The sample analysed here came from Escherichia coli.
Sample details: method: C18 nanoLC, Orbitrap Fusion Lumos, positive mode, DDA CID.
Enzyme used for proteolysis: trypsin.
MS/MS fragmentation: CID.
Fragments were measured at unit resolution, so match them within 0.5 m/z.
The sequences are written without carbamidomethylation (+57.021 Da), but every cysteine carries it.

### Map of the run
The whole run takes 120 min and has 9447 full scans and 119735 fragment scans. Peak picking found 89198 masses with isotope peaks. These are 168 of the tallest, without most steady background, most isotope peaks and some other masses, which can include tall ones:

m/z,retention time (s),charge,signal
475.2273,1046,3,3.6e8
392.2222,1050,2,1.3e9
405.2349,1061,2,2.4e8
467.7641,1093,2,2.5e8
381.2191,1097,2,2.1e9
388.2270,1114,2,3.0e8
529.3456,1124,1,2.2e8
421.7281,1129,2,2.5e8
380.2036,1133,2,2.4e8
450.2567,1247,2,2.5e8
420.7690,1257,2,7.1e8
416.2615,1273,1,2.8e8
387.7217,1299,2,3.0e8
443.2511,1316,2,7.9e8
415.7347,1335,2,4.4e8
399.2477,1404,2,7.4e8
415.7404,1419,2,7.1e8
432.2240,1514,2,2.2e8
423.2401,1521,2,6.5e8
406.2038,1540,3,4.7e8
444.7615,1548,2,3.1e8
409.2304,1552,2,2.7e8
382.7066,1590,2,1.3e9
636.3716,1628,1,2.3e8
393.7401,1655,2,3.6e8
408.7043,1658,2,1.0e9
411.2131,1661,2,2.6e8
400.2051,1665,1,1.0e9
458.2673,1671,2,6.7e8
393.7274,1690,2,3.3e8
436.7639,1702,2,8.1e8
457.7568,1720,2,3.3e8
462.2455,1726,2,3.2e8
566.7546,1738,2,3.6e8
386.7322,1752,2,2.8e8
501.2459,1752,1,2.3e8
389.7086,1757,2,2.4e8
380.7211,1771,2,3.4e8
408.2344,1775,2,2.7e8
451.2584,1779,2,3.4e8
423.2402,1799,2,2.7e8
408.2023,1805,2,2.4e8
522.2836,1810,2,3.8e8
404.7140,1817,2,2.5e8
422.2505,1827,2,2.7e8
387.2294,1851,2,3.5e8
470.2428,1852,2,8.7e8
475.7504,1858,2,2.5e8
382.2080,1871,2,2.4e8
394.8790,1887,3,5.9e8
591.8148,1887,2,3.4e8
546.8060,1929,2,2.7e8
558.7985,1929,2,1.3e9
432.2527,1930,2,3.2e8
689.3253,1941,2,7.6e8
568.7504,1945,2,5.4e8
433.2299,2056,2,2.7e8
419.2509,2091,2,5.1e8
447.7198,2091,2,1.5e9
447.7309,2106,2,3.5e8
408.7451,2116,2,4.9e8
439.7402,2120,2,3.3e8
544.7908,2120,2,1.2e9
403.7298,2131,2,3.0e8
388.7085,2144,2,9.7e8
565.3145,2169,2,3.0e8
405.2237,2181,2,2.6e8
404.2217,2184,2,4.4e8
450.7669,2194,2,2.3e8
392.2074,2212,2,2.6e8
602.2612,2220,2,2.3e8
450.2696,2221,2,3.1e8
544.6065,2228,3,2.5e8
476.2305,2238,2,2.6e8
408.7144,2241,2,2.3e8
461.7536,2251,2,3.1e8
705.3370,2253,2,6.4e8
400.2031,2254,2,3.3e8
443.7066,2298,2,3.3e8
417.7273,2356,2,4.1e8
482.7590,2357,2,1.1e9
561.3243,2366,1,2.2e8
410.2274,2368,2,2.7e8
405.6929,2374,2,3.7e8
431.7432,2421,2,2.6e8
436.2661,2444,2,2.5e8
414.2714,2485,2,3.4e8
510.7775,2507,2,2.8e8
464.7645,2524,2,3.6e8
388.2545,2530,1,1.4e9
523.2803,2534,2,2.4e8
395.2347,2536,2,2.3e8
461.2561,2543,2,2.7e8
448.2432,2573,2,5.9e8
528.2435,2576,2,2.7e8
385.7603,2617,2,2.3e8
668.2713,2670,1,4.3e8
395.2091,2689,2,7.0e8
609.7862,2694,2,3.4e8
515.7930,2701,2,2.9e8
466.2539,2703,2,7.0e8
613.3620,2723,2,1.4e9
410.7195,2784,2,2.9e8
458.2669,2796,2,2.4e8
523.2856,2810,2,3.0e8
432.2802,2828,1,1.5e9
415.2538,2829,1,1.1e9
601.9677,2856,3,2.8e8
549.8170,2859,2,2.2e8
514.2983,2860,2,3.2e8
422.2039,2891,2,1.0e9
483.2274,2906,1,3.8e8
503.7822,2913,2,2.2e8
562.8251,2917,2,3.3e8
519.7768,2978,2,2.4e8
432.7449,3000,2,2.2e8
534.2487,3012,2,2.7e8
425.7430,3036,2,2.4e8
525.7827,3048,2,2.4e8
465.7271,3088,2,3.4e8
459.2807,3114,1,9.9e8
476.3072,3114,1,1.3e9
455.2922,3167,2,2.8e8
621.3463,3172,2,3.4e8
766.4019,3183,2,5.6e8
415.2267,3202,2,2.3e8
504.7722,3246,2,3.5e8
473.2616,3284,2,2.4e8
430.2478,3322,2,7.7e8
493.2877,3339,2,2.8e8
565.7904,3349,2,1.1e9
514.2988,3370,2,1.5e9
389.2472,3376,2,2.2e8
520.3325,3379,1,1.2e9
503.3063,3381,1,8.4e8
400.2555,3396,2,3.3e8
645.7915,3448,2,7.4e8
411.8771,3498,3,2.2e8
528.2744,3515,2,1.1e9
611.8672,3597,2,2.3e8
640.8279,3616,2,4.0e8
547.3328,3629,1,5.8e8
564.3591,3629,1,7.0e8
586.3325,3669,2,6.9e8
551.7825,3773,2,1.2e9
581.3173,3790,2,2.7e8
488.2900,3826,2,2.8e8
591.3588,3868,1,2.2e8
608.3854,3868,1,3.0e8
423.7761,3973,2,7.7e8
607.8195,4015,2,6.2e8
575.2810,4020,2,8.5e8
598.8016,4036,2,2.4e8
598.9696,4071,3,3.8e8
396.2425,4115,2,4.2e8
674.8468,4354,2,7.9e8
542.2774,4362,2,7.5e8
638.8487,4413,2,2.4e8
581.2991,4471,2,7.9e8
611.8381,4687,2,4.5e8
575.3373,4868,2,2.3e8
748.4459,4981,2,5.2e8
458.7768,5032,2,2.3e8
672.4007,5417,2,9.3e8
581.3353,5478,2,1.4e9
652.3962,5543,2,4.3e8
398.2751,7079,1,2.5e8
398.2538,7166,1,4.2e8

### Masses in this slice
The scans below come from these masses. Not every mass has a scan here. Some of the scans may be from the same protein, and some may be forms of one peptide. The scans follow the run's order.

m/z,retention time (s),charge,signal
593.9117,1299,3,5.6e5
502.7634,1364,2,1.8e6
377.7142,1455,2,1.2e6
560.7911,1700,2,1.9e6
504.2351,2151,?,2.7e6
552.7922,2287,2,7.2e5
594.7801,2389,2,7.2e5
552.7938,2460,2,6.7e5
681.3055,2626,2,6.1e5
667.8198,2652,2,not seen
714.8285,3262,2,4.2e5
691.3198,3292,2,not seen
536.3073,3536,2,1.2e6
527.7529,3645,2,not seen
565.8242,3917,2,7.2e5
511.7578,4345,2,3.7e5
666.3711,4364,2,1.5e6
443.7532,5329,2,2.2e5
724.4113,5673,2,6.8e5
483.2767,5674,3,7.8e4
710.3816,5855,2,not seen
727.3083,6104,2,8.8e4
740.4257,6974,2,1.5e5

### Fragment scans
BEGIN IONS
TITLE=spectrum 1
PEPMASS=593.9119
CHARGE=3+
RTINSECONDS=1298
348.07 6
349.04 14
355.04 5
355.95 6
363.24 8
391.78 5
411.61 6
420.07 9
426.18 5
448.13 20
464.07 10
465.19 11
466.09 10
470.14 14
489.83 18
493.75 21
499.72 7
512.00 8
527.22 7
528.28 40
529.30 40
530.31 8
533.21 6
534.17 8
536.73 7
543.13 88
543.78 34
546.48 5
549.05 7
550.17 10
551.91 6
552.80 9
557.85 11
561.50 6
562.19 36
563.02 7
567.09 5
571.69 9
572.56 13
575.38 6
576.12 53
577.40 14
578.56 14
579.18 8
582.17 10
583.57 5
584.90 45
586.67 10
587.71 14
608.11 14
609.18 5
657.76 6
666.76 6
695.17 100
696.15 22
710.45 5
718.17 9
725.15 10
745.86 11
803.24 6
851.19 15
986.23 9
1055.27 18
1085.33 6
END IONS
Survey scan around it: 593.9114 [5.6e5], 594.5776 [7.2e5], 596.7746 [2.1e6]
Fragment matches:
348.07: y6(2+)
363.24: b7(2+)
391.78: b8(2+)
426.18: y8(2+)
448.13: y4
465.19: b9(2+)
493.75: b10(2+)
499.72: y9(2+)
528.28: y10(2+)
534.17: b11-H2O(2+)
543.13: b11(2+)
586.67: b12(2+)
608.11: y5
609.18: y5 13C
657.76: b13-H2O(2+)
666.76: b13(2+)
695.17: y6
696.15: y6 13C
725.15: b7
745.86: b15(2+)
803.24: b16(2+)
851.19: y8
986.23: b10
1055.27: y10
1085.33: b11
Rank 1: H(+15.99)GASCPVGM(+15.99)GVSCSADR
How sure: low, 60%
Other candidates: HGASCP(+15.99)VGM(+15.99)GVSCSADR, very low, 10%; another sequence or form, very low, 30%
From: Fumarate hydratase class I, aerobic (fumA, P0AC33) (or a close relative), if the peptide is right

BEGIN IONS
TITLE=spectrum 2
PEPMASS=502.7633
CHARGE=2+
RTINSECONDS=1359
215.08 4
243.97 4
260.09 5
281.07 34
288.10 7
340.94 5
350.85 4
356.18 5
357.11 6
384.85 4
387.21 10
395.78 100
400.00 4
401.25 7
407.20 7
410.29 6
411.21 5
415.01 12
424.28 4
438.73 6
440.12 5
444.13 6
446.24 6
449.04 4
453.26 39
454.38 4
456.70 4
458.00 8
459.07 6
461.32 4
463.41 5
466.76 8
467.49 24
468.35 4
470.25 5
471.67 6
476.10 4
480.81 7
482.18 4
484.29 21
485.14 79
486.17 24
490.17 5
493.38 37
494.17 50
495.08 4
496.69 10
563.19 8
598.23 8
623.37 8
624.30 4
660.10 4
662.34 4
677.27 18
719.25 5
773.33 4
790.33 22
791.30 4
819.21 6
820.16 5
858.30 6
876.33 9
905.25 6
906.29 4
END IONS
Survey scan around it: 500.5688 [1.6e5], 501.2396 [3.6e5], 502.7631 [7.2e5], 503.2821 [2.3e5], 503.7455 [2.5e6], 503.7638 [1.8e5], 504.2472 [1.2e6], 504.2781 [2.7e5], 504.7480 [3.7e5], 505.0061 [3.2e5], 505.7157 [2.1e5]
Fragment matches:
215.08: b2
395.78: y6(2+)
407.20: y3
453.26: y7(2+)
493.38: prec-H2O(2+)
563.19: y4
598.23: b5
677.27: y5
773.33: y6-NH3
790.33: y6
791.30: y6 13C
858.30: b7
Rank 1: VDLNRPM(+31.99)K
How sure: high, 85%
Other candidates: another sequence or form, very low, 15%
From: Fumarate hydratase class I, aerobic (fumA, P0AC33) (or a close relative)

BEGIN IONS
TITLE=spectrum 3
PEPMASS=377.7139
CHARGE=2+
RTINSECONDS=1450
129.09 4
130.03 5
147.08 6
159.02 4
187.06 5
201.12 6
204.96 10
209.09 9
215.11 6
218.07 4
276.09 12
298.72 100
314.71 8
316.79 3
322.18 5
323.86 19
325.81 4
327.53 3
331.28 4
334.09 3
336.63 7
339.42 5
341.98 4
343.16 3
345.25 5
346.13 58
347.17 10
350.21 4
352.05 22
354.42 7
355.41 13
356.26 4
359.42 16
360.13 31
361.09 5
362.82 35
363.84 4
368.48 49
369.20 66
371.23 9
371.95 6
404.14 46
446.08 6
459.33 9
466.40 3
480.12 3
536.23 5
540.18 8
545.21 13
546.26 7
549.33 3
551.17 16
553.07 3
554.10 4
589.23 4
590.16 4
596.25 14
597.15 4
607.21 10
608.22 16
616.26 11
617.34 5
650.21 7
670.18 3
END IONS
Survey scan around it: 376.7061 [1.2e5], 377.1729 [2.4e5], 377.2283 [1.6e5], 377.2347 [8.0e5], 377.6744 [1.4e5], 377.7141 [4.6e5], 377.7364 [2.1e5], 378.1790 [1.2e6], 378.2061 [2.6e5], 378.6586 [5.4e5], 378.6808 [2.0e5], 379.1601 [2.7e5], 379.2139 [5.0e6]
Fragment matches:
129.09: y1-H2O
130.03: y1-NH3
147.08: y1
209.09: b2
218.07: y2
322.18: b3
346.13: y3
368.48: prec-H2O(2+)
608.22: b6
Rank 1: HALSQAK
How sure: moderate, 65%
Other candidates: another sequence or form, very low, 35%
From: Phage DNA replication protein (ECs_2275, Q8XAD9), if the peptide is right

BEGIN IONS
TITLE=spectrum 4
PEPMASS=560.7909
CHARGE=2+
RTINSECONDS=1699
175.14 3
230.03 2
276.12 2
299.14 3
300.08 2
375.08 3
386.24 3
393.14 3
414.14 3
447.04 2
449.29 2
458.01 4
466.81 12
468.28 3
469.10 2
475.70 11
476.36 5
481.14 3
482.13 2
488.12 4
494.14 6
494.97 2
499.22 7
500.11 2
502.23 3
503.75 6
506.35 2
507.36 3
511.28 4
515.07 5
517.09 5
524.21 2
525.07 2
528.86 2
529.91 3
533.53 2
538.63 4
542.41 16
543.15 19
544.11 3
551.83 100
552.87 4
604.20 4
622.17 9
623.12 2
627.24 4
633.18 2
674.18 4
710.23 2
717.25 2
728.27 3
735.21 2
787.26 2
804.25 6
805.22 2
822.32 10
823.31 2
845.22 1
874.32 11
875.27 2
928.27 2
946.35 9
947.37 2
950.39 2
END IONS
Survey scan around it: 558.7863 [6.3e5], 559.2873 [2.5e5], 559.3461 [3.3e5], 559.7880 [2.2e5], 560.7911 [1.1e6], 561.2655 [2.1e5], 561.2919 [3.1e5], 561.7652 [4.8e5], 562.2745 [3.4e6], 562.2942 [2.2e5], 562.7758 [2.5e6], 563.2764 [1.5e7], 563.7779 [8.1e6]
Fragment matches:
175.14: y1
299.14: b3
375.08: y2-H2O
386.24: b4
393.14: y2
466.81: y7-H2O(2+)
475.70: y7(2+)
481.14: b5-H2O
494.14: y3
494.97: y3 13C
499.22: b5
500.11: b5 13C
511.28: y8(2+)
551.83: prec-H2O(2+)
604.20: y4-H2O
622.17: y4
623.12: y4 13C
627.24: b6
717.25: y5-H2O
728.27: b7
735.21: y5
804.25: y6-H2O
822.32: y6
823.31: y6 13C
946.35: b8
947.37: b8 13C
Rank 1: VAQSLQTW(+31.99)R
How sure: high, 90%
From: Glyoxylate/hydroxypyruvate reductase A (ghrA, P75913)

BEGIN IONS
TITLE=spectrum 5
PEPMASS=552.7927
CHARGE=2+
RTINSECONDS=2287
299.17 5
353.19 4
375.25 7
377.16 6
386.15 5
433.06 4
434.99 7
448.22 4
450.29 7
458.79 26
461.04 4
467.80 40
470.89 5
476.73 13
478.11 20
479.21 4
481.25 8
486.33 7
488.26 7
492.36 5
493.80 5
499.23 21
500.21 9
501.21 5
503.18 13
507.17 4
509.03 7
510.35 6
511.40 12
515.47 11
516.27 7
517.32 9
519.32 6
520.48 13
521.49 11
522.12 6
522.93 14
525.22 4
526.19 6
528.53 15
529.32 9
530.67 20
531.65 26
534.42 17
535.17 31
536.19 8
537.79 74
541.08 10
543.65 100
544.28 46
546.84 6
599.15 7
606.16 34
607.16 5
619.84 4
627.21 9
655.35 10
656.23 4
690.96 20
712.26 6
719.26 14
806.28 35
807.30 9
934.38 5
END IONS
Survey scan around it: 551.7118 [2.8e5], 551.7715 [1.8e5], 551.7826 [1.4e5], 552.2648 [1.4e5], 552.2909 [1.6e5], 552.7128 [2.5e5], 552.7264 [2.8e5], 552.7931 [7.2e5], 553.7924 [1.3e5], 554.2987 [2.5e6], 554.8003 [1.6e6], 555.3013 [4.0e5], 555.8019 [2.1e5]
Compared with scan 4, this peptide measures about 16.00 Da lighter. Recurring here: scan 4's b3, b4, b5 and b6. Shifted by that mass: that scan's y2 to 377.16, y3 to 478.11, y4 to 606.16, y5 to 719.26, y6 to 806.28.
Fragment matches:
299.17: b3
377.16: y2
386.15: b4
458.79: y7-H2O(2+)
461.04: y3-NH3
467.80: y7(2+)
478.11: y3
479.21: y3 13C
481.25: b5-H2O
499.23: b5
500.21: b5 13C
503.18: y8(2+)
543.65: prec-H2O(2+)
606.16: y4
607.16: y4 13C
627.21: b6
719.26: y5
806.28: y6
807.30: y6 13C
934.38: y7
Rank 1: VAQSLQTW(+15.99)R
How sure: moderate, 75%
Other candidates: another sequence or form, very low, 25%
From: Glyoxylate/hydroxypyruvate reductase A (ghrA, P75913), if the peptide is right

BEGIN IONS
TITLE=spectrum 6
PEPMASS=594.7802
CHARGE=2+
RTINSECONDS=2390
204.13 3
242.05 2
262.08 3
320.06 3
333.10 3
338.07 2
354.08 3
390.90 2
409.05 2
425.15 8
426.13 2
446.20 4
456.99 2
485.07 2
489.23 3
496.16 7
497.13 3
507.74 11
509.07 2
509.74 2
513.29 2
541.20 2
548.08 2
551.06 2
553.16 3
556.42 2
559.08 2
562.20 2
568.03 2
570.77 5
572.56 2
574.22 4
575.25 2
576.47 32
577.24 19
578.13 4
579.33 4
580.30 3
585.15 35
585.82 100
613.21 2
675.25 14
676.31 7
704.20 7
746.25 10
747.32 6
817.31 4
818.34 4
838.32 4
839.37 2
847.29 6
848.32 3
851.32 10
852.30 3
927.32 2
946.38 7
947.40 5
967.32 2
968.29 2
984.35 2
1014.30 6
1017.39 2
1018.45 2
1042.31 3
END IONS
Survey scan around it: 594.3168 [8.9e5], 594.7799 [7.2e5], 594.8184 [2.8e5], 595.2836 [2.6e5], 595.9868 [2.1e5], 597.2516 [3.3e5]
Fragment matches:
262.08: y2
320.06: b3-H2O
338.07: b3
489.23: y4
507.74: y8(2+)
559.08: y5-NH3
576.47: y5
585.82: prec-H2O(2+)
613.21: b5
704.20: y6
851.32: y7
852.30: y7 13C
927.32: b8
1042.31: b9
Rank 1: SSYFQSQVDK
How sure: very high, 99%
From: Hemolysin E (hlyE, Q9REB3)

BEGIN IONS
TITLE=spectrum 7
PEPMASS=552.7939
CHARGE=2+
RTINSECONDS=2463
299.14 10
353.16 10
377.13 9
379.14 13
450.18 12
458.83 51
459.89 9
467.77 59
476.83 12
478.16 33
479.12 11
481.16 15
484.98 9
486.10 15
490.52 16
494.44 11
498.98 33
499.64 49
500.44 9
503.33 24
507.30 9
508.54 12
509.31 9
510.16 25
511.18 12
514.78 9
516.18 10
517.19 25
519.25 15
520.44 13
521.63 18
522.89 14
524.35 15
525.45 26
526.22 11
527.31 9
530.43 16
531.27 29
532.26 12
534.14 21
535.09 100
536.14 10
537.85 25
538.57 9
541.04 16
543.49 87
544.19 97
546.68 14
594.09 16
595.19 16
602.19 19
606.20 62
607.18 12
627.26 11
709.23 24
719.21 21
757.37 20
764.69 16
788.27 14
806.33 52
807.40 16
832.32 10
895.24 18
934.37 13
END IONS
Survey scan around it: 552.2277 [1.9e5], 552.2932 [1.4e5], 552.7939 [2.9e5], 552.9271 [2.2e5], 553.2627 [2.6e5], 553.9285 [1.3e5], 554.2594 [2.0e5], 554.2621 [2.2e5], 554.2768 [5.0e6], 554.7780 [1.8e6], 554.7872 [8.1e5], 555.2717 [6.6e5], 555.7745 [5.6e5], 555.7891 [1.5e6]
Against scan 4, the neutral mass is about 15.99 Da lighter. The peaks in common include scan 4's b3, b5 and b6. Moved by the same mass: scan 4's y2 to 377.13, y3 to 478.16, y4 to 606.20, y5 to 719.21, y6 to 806.33.
Fragment matches:
299.14: b3
377.13: y2
467.77: y7(2+)
478.16: y3
479.12: y3 13C
481.16: b5-H2O
498.98: b5
503.33: y8(2+)
544.19: prec-H2O(2+)
606.20: y4
607.18: y4 13C
627.26: b6
719.21: y5
806.33: y6
807.40: y6 13C
934.37: y7
Rank 1: VAQSLQTW(+15.99)R
How sure: moderate, 75%
Other candidates: another sequence or form, very low, 25%
From: Glyoxylate/hydroxypyruvate reductase A (ghrA, P75913), if the peptide is right

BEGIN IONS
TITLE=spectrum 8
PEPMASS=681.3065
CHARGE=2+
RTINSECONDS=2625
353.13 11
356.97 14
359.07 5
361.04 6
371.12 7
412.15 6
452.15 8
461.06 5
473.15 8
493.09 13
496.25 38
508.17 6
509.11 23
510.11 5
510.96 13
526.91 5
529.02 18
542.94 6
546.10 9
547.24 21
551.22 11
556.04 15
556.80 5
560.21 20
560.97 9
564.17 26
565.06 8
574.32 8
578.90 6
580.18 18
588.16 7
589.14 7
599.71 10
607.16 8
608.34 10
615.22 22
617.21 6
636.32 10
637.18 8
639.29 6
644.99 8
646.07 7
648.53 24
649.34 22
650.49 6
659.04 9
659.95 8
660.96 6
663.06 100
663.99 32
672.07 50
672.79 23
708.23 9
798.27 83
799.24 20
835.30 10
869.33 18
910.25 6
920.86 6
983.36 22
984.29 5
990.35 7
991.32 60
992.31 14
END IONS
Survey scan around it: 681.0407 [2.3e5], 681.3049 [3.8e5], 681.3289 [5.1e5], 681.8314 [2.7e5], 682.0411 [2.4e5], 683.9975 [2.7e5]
Fragment matches:
361.04: b3-H2O
473.15: y3
493.09: b4
546.10: b5-H2O
547.24: b5-NH3 or y9-H2O(2+)
564.17: b5
565.06: b5 13C
588.16: y4
599.71: y10(2+)
672.07: prec-H2O(2+)
798.27: y6
799.24: y6 13C
869.33: y7
983.36: y8
984.29: y8 13C
Rank 1: YSQNAPLDM(+31.99)YK
How sure: high, 90%
From: Fumarate hydratase class I, aerobic (fumA, P0AC33)

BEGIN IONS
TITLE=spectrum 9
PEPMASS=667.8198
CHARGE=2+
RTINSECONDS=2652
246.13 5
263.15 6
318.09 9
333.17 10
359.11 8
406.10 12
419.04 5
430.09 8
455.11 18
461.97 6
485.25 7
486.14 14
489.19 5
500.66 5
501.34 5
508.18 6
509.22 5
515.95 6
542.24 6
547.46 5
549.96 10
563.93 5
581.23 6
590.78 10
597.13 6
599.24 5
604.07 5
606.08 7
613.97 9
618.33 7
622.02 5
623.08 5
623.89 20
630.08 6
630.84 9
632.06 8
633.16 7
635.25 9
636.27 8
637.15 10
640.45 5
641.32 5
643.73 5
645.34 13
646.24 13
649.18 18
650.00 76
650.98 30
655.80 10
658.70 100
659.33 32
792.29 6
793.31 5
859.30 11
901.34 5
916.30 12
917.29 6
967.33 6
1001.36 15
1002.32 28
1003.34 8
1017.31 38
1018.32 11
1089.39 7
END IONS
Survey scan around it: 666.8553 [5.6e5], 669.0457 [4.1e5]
Fragment matches:
246.13: y2
318.09: b2
359.11: y3
419.04: b3
501.34: y5
618.33: y12(2+)
658.70: prec-H2O(2+)
859.30: y9
916.30: y10
917.29: y10 13C
1017.31: y11
1018.32: y11 13C
1089.39: b11
Rank 1: VW(+31.99)TGGGDEAALAR
How sure: high, 90%
From: Fumarate hydratase class I, aerobic (fumA, P0AC33)

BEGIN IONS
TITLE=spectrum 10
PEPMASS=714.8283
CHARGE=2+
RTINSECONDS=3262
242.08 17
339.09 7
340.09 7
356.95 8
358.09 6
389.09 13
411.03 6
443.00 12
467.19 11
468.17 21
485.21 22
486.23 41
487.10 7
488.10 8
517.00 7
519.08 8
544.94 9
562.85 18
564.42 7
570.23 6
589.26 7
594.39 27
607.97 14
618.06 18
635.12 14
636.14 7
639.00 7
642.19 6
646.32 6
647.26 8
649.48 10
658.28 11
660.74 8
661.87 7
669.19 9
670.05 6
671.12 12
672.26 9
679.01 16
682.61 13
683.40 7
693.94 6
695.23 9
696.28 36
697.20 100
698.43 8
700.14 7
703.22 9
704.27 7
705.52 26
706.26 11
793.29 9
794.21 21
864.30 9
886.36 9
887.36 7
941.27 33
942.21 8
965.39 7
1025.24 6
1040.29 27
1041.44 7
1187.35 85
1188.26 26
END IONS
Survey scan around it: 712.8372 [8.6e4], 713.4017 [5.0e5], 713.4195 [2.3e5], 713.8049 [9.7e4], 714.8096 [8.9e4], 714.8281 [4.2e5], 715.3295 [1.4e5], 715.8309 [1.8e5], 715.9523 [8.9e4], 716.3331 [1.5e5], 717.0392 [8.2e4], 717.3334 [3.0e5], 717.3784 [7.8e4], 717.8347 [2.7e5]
Fragment matches:
242.08: b2
389.09: b3
488.10: b4
519.08: y5
594.39: y10(2+)
618.06: b5-NH3
635.12: b5
636.14: b5 13C
658.28: y11(2+)
705.52: prec-H2O(2+)
794.21: y7
941.27: y8
942.21: y8 13C
1025.24: b8
1040.29: y9
1041.44: y9 13C
1187.35: y10
1188.26: y10 13C
Rank 1: IQFVM(+15.99)CDDGSLK
How sure: very high, 99%
From: Recombination-associated protein RdgC (rdgC, Q8XEA1)

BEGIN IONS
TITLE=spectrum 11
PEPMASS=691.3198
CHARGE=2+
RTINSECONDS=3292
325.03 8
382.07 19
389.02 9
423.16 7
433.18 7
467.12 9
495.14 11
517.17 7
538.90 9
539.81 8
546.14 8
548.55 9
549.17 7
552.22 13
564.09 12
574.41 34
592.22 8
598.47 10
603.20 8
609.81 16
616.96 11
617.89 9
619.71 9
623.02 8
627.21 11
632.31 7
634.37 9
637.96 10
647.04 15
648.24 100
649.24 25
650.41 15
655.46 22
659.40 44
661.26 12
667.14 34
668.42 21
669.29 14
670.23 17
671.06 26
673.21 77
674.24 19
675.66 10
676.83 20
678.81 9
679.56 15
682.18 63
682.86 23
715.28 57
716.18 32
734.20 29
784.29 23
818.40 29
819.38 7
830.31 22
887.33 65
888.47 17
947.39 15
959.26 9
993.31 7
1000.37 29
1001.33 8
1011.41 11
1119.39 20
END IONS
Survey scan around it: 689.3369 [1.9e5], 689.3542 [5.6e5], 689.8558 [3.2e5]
Fragment matches:
423.16: y3
546.14: b5-H2O
564.09: b5
648.24: y5
649.24: y5 13C
682.18: prec-H2O(2+)
734.20: b7
818.40: y7
819.38: y7 13C
947.39: y8
959.26: b9
1119.39: y10
Rank 1: M(+15.99)DN(+0.98)GEGLPQYIK
How sure: high, 95%
From: Fumarate hydratase class I, aerobic (fumA, P0AC33)

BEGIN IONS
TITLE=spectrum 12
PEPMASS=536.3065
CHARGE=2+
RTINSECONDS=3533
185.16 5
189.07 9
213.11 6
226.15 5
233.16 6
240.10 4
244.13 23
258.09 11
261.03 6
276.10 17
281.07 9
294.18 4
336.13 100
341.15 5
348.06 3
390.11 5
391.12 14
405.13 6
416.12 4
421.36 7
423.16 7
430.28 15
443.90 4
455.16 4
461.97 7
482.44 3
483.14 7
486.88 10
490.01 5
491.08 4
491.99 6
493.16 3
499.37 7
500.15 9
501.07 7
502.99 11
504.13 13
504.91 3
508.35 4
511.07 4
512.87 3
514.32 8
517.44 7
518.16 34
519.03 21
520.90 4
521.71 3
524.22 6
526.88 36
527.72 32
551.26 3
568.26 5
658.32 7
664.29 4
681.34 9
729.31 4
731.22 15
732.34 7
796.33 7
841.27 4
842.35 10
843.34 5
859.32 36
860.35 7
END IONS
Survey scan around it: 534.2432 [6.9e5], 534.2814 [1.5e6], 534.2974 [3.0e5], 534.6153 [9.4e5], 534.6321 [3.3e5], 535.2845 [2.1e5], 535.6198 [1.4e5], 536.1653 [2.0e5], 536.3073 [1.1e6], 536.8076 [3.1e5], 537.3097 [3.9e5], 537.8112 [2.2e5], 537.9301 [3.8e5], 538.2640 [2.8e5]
Fragment matches:
213.11: b2
258.09: y2-H2O
276.10: y2
341.15: b3
391.12: y3
430.28: y7(2+)
455.16: b4
486.88: y8(2+)
504.13: y4
526.88: prec-H2O(2+)
551.26: b5-NH3
568.26: b5
664.29: b6-NH3
681.34: b6
731.22: y6
732.34: y6 13C
796.33: b7
841.27: y7-H2O
842.35: y7-NH3
843.34: y7-NH3 13C
859.32: y7
860.35: y7 13C
Rank 1: VLQNLLDEK
How sure: very high, 99%
From: Flagellar biosynthesis protein FlhA (flhA, P76298)

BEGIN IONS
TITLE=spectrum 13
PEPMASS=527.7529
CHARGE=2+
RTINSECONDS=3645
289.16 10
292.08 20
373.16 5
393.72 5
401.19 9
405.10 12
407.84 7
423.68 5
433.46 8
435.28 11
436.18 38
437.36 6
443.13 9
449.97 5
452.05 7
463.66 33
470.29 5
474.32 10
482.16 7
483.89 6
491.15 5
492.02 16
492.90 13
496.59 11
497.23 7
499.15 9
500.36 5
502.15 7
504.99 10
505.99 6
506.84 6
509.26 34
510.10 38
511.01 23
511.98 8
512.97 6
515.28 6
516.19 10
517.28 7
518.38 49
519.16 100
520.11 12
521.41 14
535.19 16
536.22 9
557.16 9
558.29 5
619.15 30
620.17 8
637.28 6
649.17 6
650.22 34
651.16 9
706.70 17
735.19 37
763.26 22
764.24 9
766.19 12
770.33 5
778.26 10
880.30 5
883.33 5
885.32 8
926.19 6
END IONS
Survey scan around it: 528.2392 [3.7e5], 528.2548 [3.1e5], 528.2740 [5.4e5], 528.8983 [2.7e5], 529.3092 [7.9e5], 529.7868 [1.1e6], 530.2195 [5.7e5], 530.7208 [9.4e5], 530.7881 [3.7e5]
Fragment matches:
289.16: y2
292.08: b3
405.10: b4
436.18: y3
437.36: y3 13C
463.66: y7(2+)
499.15: y8(2+)
502.15: b5-H2O
518.38: prec-H2O(2+)
535.19: y4
619.15: b6
620.17: b6 13C
650.22: y5
651.16: y5 13C
763.26: y6
764.24: y6 13C
766.19: b7
880.30: b8
Rank 1: GAM(+31.99)LDVFNR
How sure: high, 90%
From: Glyoxylate/hydroxypyruvate reductase A (ghrA, P75913)

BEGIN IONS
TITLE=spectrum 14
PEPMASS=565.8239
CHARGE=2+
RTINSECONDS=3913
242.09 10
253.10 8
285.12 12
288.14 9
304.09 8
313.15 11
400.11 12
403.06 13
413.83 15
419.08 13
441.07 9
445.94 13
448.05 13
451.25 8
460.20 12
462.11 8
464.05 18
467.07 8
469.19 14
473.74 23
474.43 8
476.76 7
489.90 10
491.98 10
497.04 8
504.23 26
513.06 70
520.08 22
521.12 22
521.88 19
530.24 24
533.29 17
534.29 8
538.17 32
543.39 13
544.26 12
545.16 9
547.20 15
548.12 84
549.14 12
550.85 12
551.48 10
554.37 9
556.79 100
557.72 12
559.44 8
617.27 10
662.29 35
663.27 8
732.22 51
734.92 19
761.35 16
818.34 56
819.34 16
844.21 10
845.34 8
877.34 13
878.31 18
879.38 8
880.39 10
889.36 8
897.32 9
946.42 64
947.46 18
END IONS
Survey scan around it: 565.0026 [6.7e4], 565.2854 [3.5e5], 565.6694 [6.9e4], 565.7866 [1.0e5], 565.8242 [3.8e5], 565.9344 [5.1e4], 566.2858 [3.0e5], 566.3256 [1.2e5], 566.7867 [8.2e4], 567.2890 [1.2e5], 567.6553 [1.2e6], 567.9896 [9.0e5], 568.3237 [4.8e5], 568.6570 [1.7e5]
Fragment matches:
242.09: b3
285.12: a4
313.15: b4
451.25: b6-H2O
460.20: y4
469.19: b6
473.74: y10(2+)
530.24: y5-NH3 or y11(2+)
547.20: y5
556.79: prec-H2O(2+)
662.29: y6
663.27: y6 13C
761.35: y7
818.34: y8
819.34: y8 13C
889.36: y9
897.32: b10
946.42: y10
947.46: y10 13C
Rank 1: ALGAGVDSILSK
How sure: very high, 99%
From: Glyoxylate/hydroxypyruvate reductase A (ghrA, P75913)

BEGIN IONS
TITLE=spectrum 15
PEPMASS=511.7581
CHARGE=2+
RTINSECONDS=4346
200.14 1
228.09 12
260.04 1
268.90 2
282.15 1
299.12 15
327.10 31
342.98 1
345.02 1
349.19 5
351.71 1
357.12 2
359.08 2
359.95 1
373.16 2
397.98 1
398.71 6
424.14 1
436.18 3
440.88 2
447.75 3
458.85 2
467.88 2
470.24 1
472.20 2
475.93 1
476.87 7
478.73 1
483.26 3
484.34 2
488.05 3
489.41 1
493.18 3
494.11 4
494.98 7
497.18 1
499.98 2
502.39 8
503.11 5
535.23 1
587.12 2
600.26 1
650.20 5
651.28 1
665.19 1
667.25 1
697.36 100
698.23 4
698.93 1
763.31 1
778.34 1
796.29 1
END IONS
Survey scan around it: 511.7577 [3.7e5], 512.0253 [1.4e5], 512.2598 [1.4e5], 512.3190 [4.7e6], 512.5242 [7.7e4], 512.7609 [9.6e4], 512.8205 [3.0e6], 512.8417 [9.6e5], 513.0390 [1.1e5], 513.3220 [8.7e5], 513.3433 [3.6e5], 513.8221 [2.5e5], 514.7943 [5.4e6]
Against scan 13, this peptide measures about 31.99 Da lighter. The peaks in common include scan 13's y3 and y5. Moved by the same mass, divided by the ion's charge: scan 13's b4 to 373.16, b6 to 587.12, y7(2+) to 447.75, y8(2+) to 483.26.
Fragment matches:
373.16: b4
436.18: y3
447.75: y7(2+)
483.26: y8(2+)
488.05: b5
587.12: b6
650.20: y5
651.28: y5 13C
Rank 1: GAMLDVFNR
How sure: high, 90%
From: Glyoxylate/hydroxypyruvate reductase A (ghrA, P75913)

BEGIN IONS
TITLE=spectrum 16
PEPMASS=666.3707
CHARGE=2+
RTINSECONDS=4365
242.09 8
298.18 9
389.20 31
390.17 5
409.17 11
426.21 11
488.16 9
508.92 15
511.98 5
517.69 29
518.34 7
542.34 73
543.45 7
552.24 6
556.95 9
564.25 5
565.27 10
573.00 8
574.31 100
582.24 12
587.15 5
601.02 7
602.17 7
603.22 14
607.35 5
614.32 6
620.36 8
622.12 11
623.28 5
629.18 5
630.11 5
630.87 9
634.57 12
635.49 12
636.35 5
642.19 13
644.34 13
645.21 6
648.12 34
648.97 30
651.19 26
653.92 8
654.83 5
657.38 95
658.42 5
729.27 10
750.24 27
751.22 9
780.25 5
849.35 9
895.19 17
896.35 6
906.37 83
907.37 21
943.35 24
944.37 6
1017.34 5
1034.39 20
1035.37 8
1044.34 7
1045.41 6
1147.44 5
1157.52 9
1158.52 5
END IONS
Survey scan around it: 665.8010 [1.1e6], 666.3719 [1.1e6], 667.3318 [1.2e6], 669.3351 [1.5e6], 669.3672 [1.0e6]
Fragment matches:
298.18: b3
389.20: y3
390.17: y3 13C
409.17: b4-NH3
426.21: b4
488.16: y4
517.69: y9(2+)
564.25: b6-H2O
565.27: b6-NH3
574.31: y10(2+)
582.24: b6
603.22: y5
630.87: y11(2+)
657.38: prec-H2O(2+)
729.27: b7
750.24: y6
751.22: y6 13C
849.35: y7
906.37: y8
907.37: y8 13C
943.35: b9
944.37: b9 13C
1017.34: y9-NH3
1034.39: y9
1035.37: y9 13C
1044.34: b10
1045.41: b10 13C
1147.44: y10
1157.52: b11
1158.52: b11 13C
Rank 1: ALLQGVM(+15.99)DVTLR
How sure: very high, 99%
From: Catabolite repressor/activator (cra, P0ACP3)

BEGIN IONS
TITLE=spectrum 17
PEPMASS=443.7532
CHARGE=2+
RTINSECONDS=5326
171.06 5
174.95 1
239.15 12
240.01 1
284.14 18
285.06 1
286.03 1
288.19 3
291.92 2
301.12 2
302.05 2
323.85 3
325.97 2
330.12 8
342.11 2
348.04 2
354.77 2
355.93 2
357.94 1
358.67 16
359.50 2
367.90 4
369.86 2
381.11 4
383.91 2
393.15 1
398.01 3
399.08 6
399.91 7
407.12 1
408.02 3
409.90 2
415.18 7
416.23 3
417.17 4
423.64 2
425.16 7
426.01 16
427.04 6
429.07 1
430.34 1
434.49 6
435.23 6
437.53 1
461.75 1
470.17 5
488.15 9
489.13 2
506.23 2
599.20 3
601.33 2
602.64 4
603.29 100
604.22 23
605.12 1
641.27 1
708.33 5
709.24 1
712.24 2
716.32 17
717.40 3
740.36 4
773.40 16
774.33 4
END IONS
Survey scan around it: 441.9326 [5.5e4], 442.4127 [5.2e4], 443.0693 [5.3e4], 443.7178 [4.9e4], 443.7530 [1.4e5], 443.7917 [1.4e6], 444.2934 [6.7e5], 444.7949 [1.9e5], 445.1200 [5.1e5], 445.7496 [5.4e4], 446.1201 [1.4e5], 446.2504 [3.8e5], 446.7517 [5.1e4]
Fragment matches:
171.06: b2
358.67: y6(2+)
381.11: b4-H2O
399.08: b4
470.17: y4-H2O
488.15: y4
489.13: y4 13C
599.20: y5-H2O
716.32: y6
717.40: y6 13C
Rank 1: AVVEELAR
How sure: low, 60%
Other candidates: (+42.01)-KLDEIAR, very low, 10%; another sequence or form, very low, 30%
From: Phosphoenolpyruvate synthase (ppsA, P23538), if the peptide is right

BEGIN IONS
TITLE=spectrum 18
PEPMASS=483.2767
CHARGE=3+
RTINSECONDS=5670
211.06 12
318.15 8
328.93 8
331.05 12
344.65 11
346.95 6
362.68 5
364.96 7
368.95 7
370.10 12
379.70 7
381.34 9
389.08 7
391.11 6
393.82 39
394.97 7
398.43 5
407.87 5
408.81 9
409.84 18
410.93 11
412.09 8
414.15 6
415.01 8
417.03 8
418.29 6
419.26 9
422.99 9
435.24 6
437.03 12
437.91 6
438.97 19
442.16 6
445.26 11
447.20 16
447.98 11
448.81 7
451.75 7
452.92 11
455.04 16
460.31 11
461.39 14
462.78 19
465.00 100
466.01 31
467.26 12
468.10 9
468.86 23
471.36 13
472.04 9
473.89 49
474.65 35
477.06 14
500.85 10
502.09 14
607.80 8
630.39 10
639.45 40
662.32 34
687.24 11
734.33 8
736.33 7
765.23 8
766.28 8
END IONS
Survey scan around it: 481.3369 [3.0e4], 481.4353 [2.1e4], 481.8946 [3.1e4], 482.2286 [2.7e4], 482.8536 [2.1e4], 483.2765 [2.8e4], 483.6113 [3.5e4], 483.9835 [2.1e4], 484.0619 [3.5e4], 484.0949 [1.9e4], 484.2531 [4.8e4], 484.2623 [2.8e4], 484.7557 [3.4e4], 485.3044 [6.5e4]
Relative to scan 14, this peptide measures about 317.18 Da heavier. Recurring here: scan 14's y4, y6 and y10(2+). Shifted by that mass: scan 14's b4 to 630.39 (b7 here).
Fragment matches:
318.15: b3
381.34: y7(2+)
389.08: b4
393.82: b9(2+)
409.84: y8(2+)
445.26: y9(2+)
460.31: y4
473.89: y10(2+)
502.09: b5
607.80: b13(2+)
630.39: b7
639.45: y13(2+)
662.32: y6
687.24: b8
Rank 1: AVFALGAGVDSILSK
How sure: very high, 99%
From: Glyoxylate/hydroxypyruvate reductase A (ghrA, P75913)

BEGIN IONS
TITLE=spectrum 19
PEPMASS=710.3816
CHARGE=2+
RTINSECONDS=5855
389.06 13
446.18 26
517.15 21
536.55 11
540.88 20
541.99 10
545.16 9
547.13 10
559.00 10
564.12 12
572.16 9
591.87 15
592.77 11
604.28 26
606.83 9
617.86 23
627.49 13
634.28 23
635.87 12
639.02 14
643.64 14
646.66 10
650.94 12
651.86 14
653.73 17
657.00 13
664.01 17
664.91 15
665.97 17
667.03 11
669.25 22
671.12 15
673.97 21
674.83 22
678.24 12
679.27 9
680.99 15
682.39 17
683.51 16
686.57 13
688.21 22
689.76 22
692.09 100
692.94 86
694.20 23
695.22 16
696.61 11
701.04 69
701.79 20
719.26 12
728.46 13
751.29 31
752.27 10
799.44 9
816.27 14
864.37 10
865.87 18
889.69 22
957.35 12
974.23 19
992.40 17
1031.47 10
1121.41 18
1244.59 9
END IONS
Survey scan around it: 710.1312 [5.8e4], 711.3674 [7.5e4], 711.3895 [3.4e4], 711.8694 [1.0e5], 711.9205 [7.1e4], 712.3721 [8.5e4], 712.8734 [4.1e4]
Fragment matches:
389.06: y3
446.18: y4
517.15: y5
604.28: y6
617.86: y11(2+)
669.25: b6
701.04: prec-H2O(2+)
751.29: y7
752.27: y7 13C
816.27: b7
864.37: y8
957.35: b9-NH3
992.40: y9
1031.47: b10
1121.41: y10
Rank 1: NALEQLFSAGTLR
How sure: very high, 99%
From: Bacterial microcompartment shell protein EutK (eutK, P76540)

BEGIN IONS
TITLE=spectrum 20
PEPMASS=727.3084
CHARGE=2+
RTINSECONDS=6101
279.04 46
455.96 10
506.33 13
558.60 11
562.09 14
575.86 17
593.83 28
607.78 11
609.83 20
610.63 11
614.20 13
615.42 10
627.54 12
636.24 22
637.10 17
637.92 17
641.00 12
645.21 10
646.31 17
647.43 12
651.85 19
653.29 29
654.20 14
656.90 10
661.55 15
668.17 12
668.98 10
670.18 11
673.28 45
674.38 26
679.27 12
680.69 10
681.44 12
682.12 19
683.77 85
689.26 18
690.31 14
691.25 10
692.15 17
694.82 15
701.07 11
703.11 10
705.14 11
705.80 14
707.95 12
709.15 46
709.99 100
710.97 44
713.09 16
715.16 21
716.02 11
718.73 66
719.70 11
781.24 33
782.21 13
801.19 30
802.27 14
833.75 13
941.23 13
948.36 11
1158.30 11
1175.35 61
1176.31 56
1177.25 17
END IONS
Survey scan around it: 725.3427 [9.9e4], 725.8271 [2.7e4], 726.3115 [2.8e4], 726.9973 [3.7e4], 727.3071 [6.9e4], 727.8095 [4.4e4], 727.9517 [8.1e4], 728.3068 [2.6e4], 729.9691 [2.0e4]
Fragment matches:
279.04: y2 or b2
636.24: b5-NH3
653.29: b5
654.20: b5 13C
673.28: y5
674.38: y5 13C
781.24: b6
782.21: b6 13C
801.19: y6
802.27: y6 13C
941.23: b7
948.36: y7
1158.30: b9-NH3 or y9-NH3
1175.35: y9 or b9
Rank 1: YDNLFQCSFPY
How sure: very high, 98%
From: Galactose-1-phosphate uridylyltransferase (galT, P09148)

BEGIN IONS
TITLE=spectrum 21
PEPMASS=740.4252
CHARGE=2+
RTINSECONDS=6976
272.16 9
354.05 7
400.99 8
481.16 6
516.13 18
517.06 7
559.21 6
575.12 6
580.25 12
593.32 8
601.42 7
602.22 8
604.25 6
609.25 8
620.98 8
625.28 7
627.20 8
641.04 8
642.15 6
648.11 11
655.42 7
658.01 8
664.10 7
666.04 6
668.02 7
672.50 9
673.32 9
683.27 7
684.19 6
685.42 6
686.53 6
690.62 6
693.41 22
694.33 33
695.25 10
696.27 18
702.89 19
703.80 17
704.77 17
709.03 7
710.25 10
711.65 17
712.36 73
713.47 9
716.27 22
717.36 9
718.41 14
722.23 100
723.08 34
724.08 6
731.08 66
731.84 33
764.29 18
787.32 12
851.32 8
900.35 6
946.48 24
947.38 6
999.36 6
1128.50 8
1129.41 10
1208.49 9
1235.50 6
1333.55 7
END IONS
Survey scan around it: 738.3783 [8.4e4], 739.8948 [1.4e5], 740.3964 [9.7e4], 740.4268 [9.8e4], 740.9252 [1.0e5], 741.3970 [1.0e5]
Fragment matches:
272.16: y2
400.99: y3
481.16: b4
516.13: y4
517.06: y4 13C
580.25: b5
693.41: b6
716.27: y6
717.36: y6 13C
731.08: prec-H2O(2+)
764.29: b7
787.32: y7
851.32: b8
900.35: y8
946.48: b9-H2O
947.38: b9-H2O 13C
999.36: y9
1208.49: b11
Rank 1: (+26.02)-VLEIVLASLDEPR
How sure: high, 85%
Other candidates: another sequence or form, very low, 15%
From: Catabolite repressor/activator (cra, P0ACP3)

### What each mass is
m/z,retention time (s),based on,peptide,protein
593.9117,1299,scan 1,H(+15.99)GASCPVGM(+15.99)GVSCSADR (uncertain),"fumA (or a close relative), if the peptide is right"
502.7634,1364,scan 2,VDLNRPM(+31.99)K,fumA (or a close relative)
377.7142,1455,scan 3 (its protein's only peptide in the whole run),HALSQAK (uncertain),"Phage DNA replication protein (Q8XAD9), if the peptide is right (rests on one peptide)"
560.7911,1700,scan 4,VAQSLQTW(+31.99)R,ghrA
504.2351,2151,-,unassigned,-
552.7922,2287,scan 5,VAQSLQTW(+15.99)R (uncertain),"ghrA, if the peptide is right"
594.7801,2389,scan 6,SSYFQSQVDK,hlyE
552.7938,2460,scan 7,VAQSLQTW(+15.99)R (uncertain),"ghrA, if the peptide is right"
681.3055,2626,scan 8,YSQNAPLDM(+31.99)YK,fumA
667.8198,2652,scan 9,VW(+31.99)TGGGDEAALAR,fumA
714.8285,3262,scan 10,IQFVM(+15.99)CDDGSLK,rdgC
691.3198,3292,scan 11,M(+15.99)DN(+0.98)GEGLPQYIK,fumA
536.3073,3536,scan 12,VLQNLLDEK,flhA
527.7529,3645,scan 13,GAM(+31.99)LDVFNR,ghrA
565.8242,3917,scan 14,ALGAGVDSILSK,ghrA
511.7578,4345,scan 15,GAMLDVFNR,ghrA
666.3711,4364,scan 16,ALLQGVM(+15.99)DVTLR,cra
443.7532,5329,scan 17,AVVEELAR (uncertain),"ppsA, if the peptide is right"
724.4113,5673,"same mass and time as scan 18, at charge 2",AVFALGAGVDSILSK,ghrA
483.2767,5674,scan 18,AVFALGAGVDSILSK,ghrA
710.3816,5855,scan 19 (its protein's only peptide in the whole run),NALEQLFSAGTLR,eutK (rests on one peptide)
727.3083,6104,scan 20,YDNLFQCSFPY,galT
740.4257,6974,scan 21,(+26.02)-VLEIVLASLDEPR,cra

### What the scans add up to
- Scans 2, 8, 9 and 11: 4 peptides of Fumarate hydratase class I, aerobic (fumA, P0AC33). These scans cover residues 121-133, 146-156, 361-368 and 404-415 of its 548 residues. 1 of the peptides could also come from a close relative. Scan 1 may belong here too.
- Scans 4, 13, 14, 15 and 18: 4 peptides of Glyoxylate/hydroxypyruvate reductase A (ghrA, P75913). These scans cover residues 59-73, 151-159 and 247-255 of its 312 residues. Scans 5 and 7 may belong here too.
- Scans 16 and 21: 2 peptides of Catabolite repressor/activator (cra, P0ACP3). These scans cover residues 248-259 and 300-312 of its 334 residues.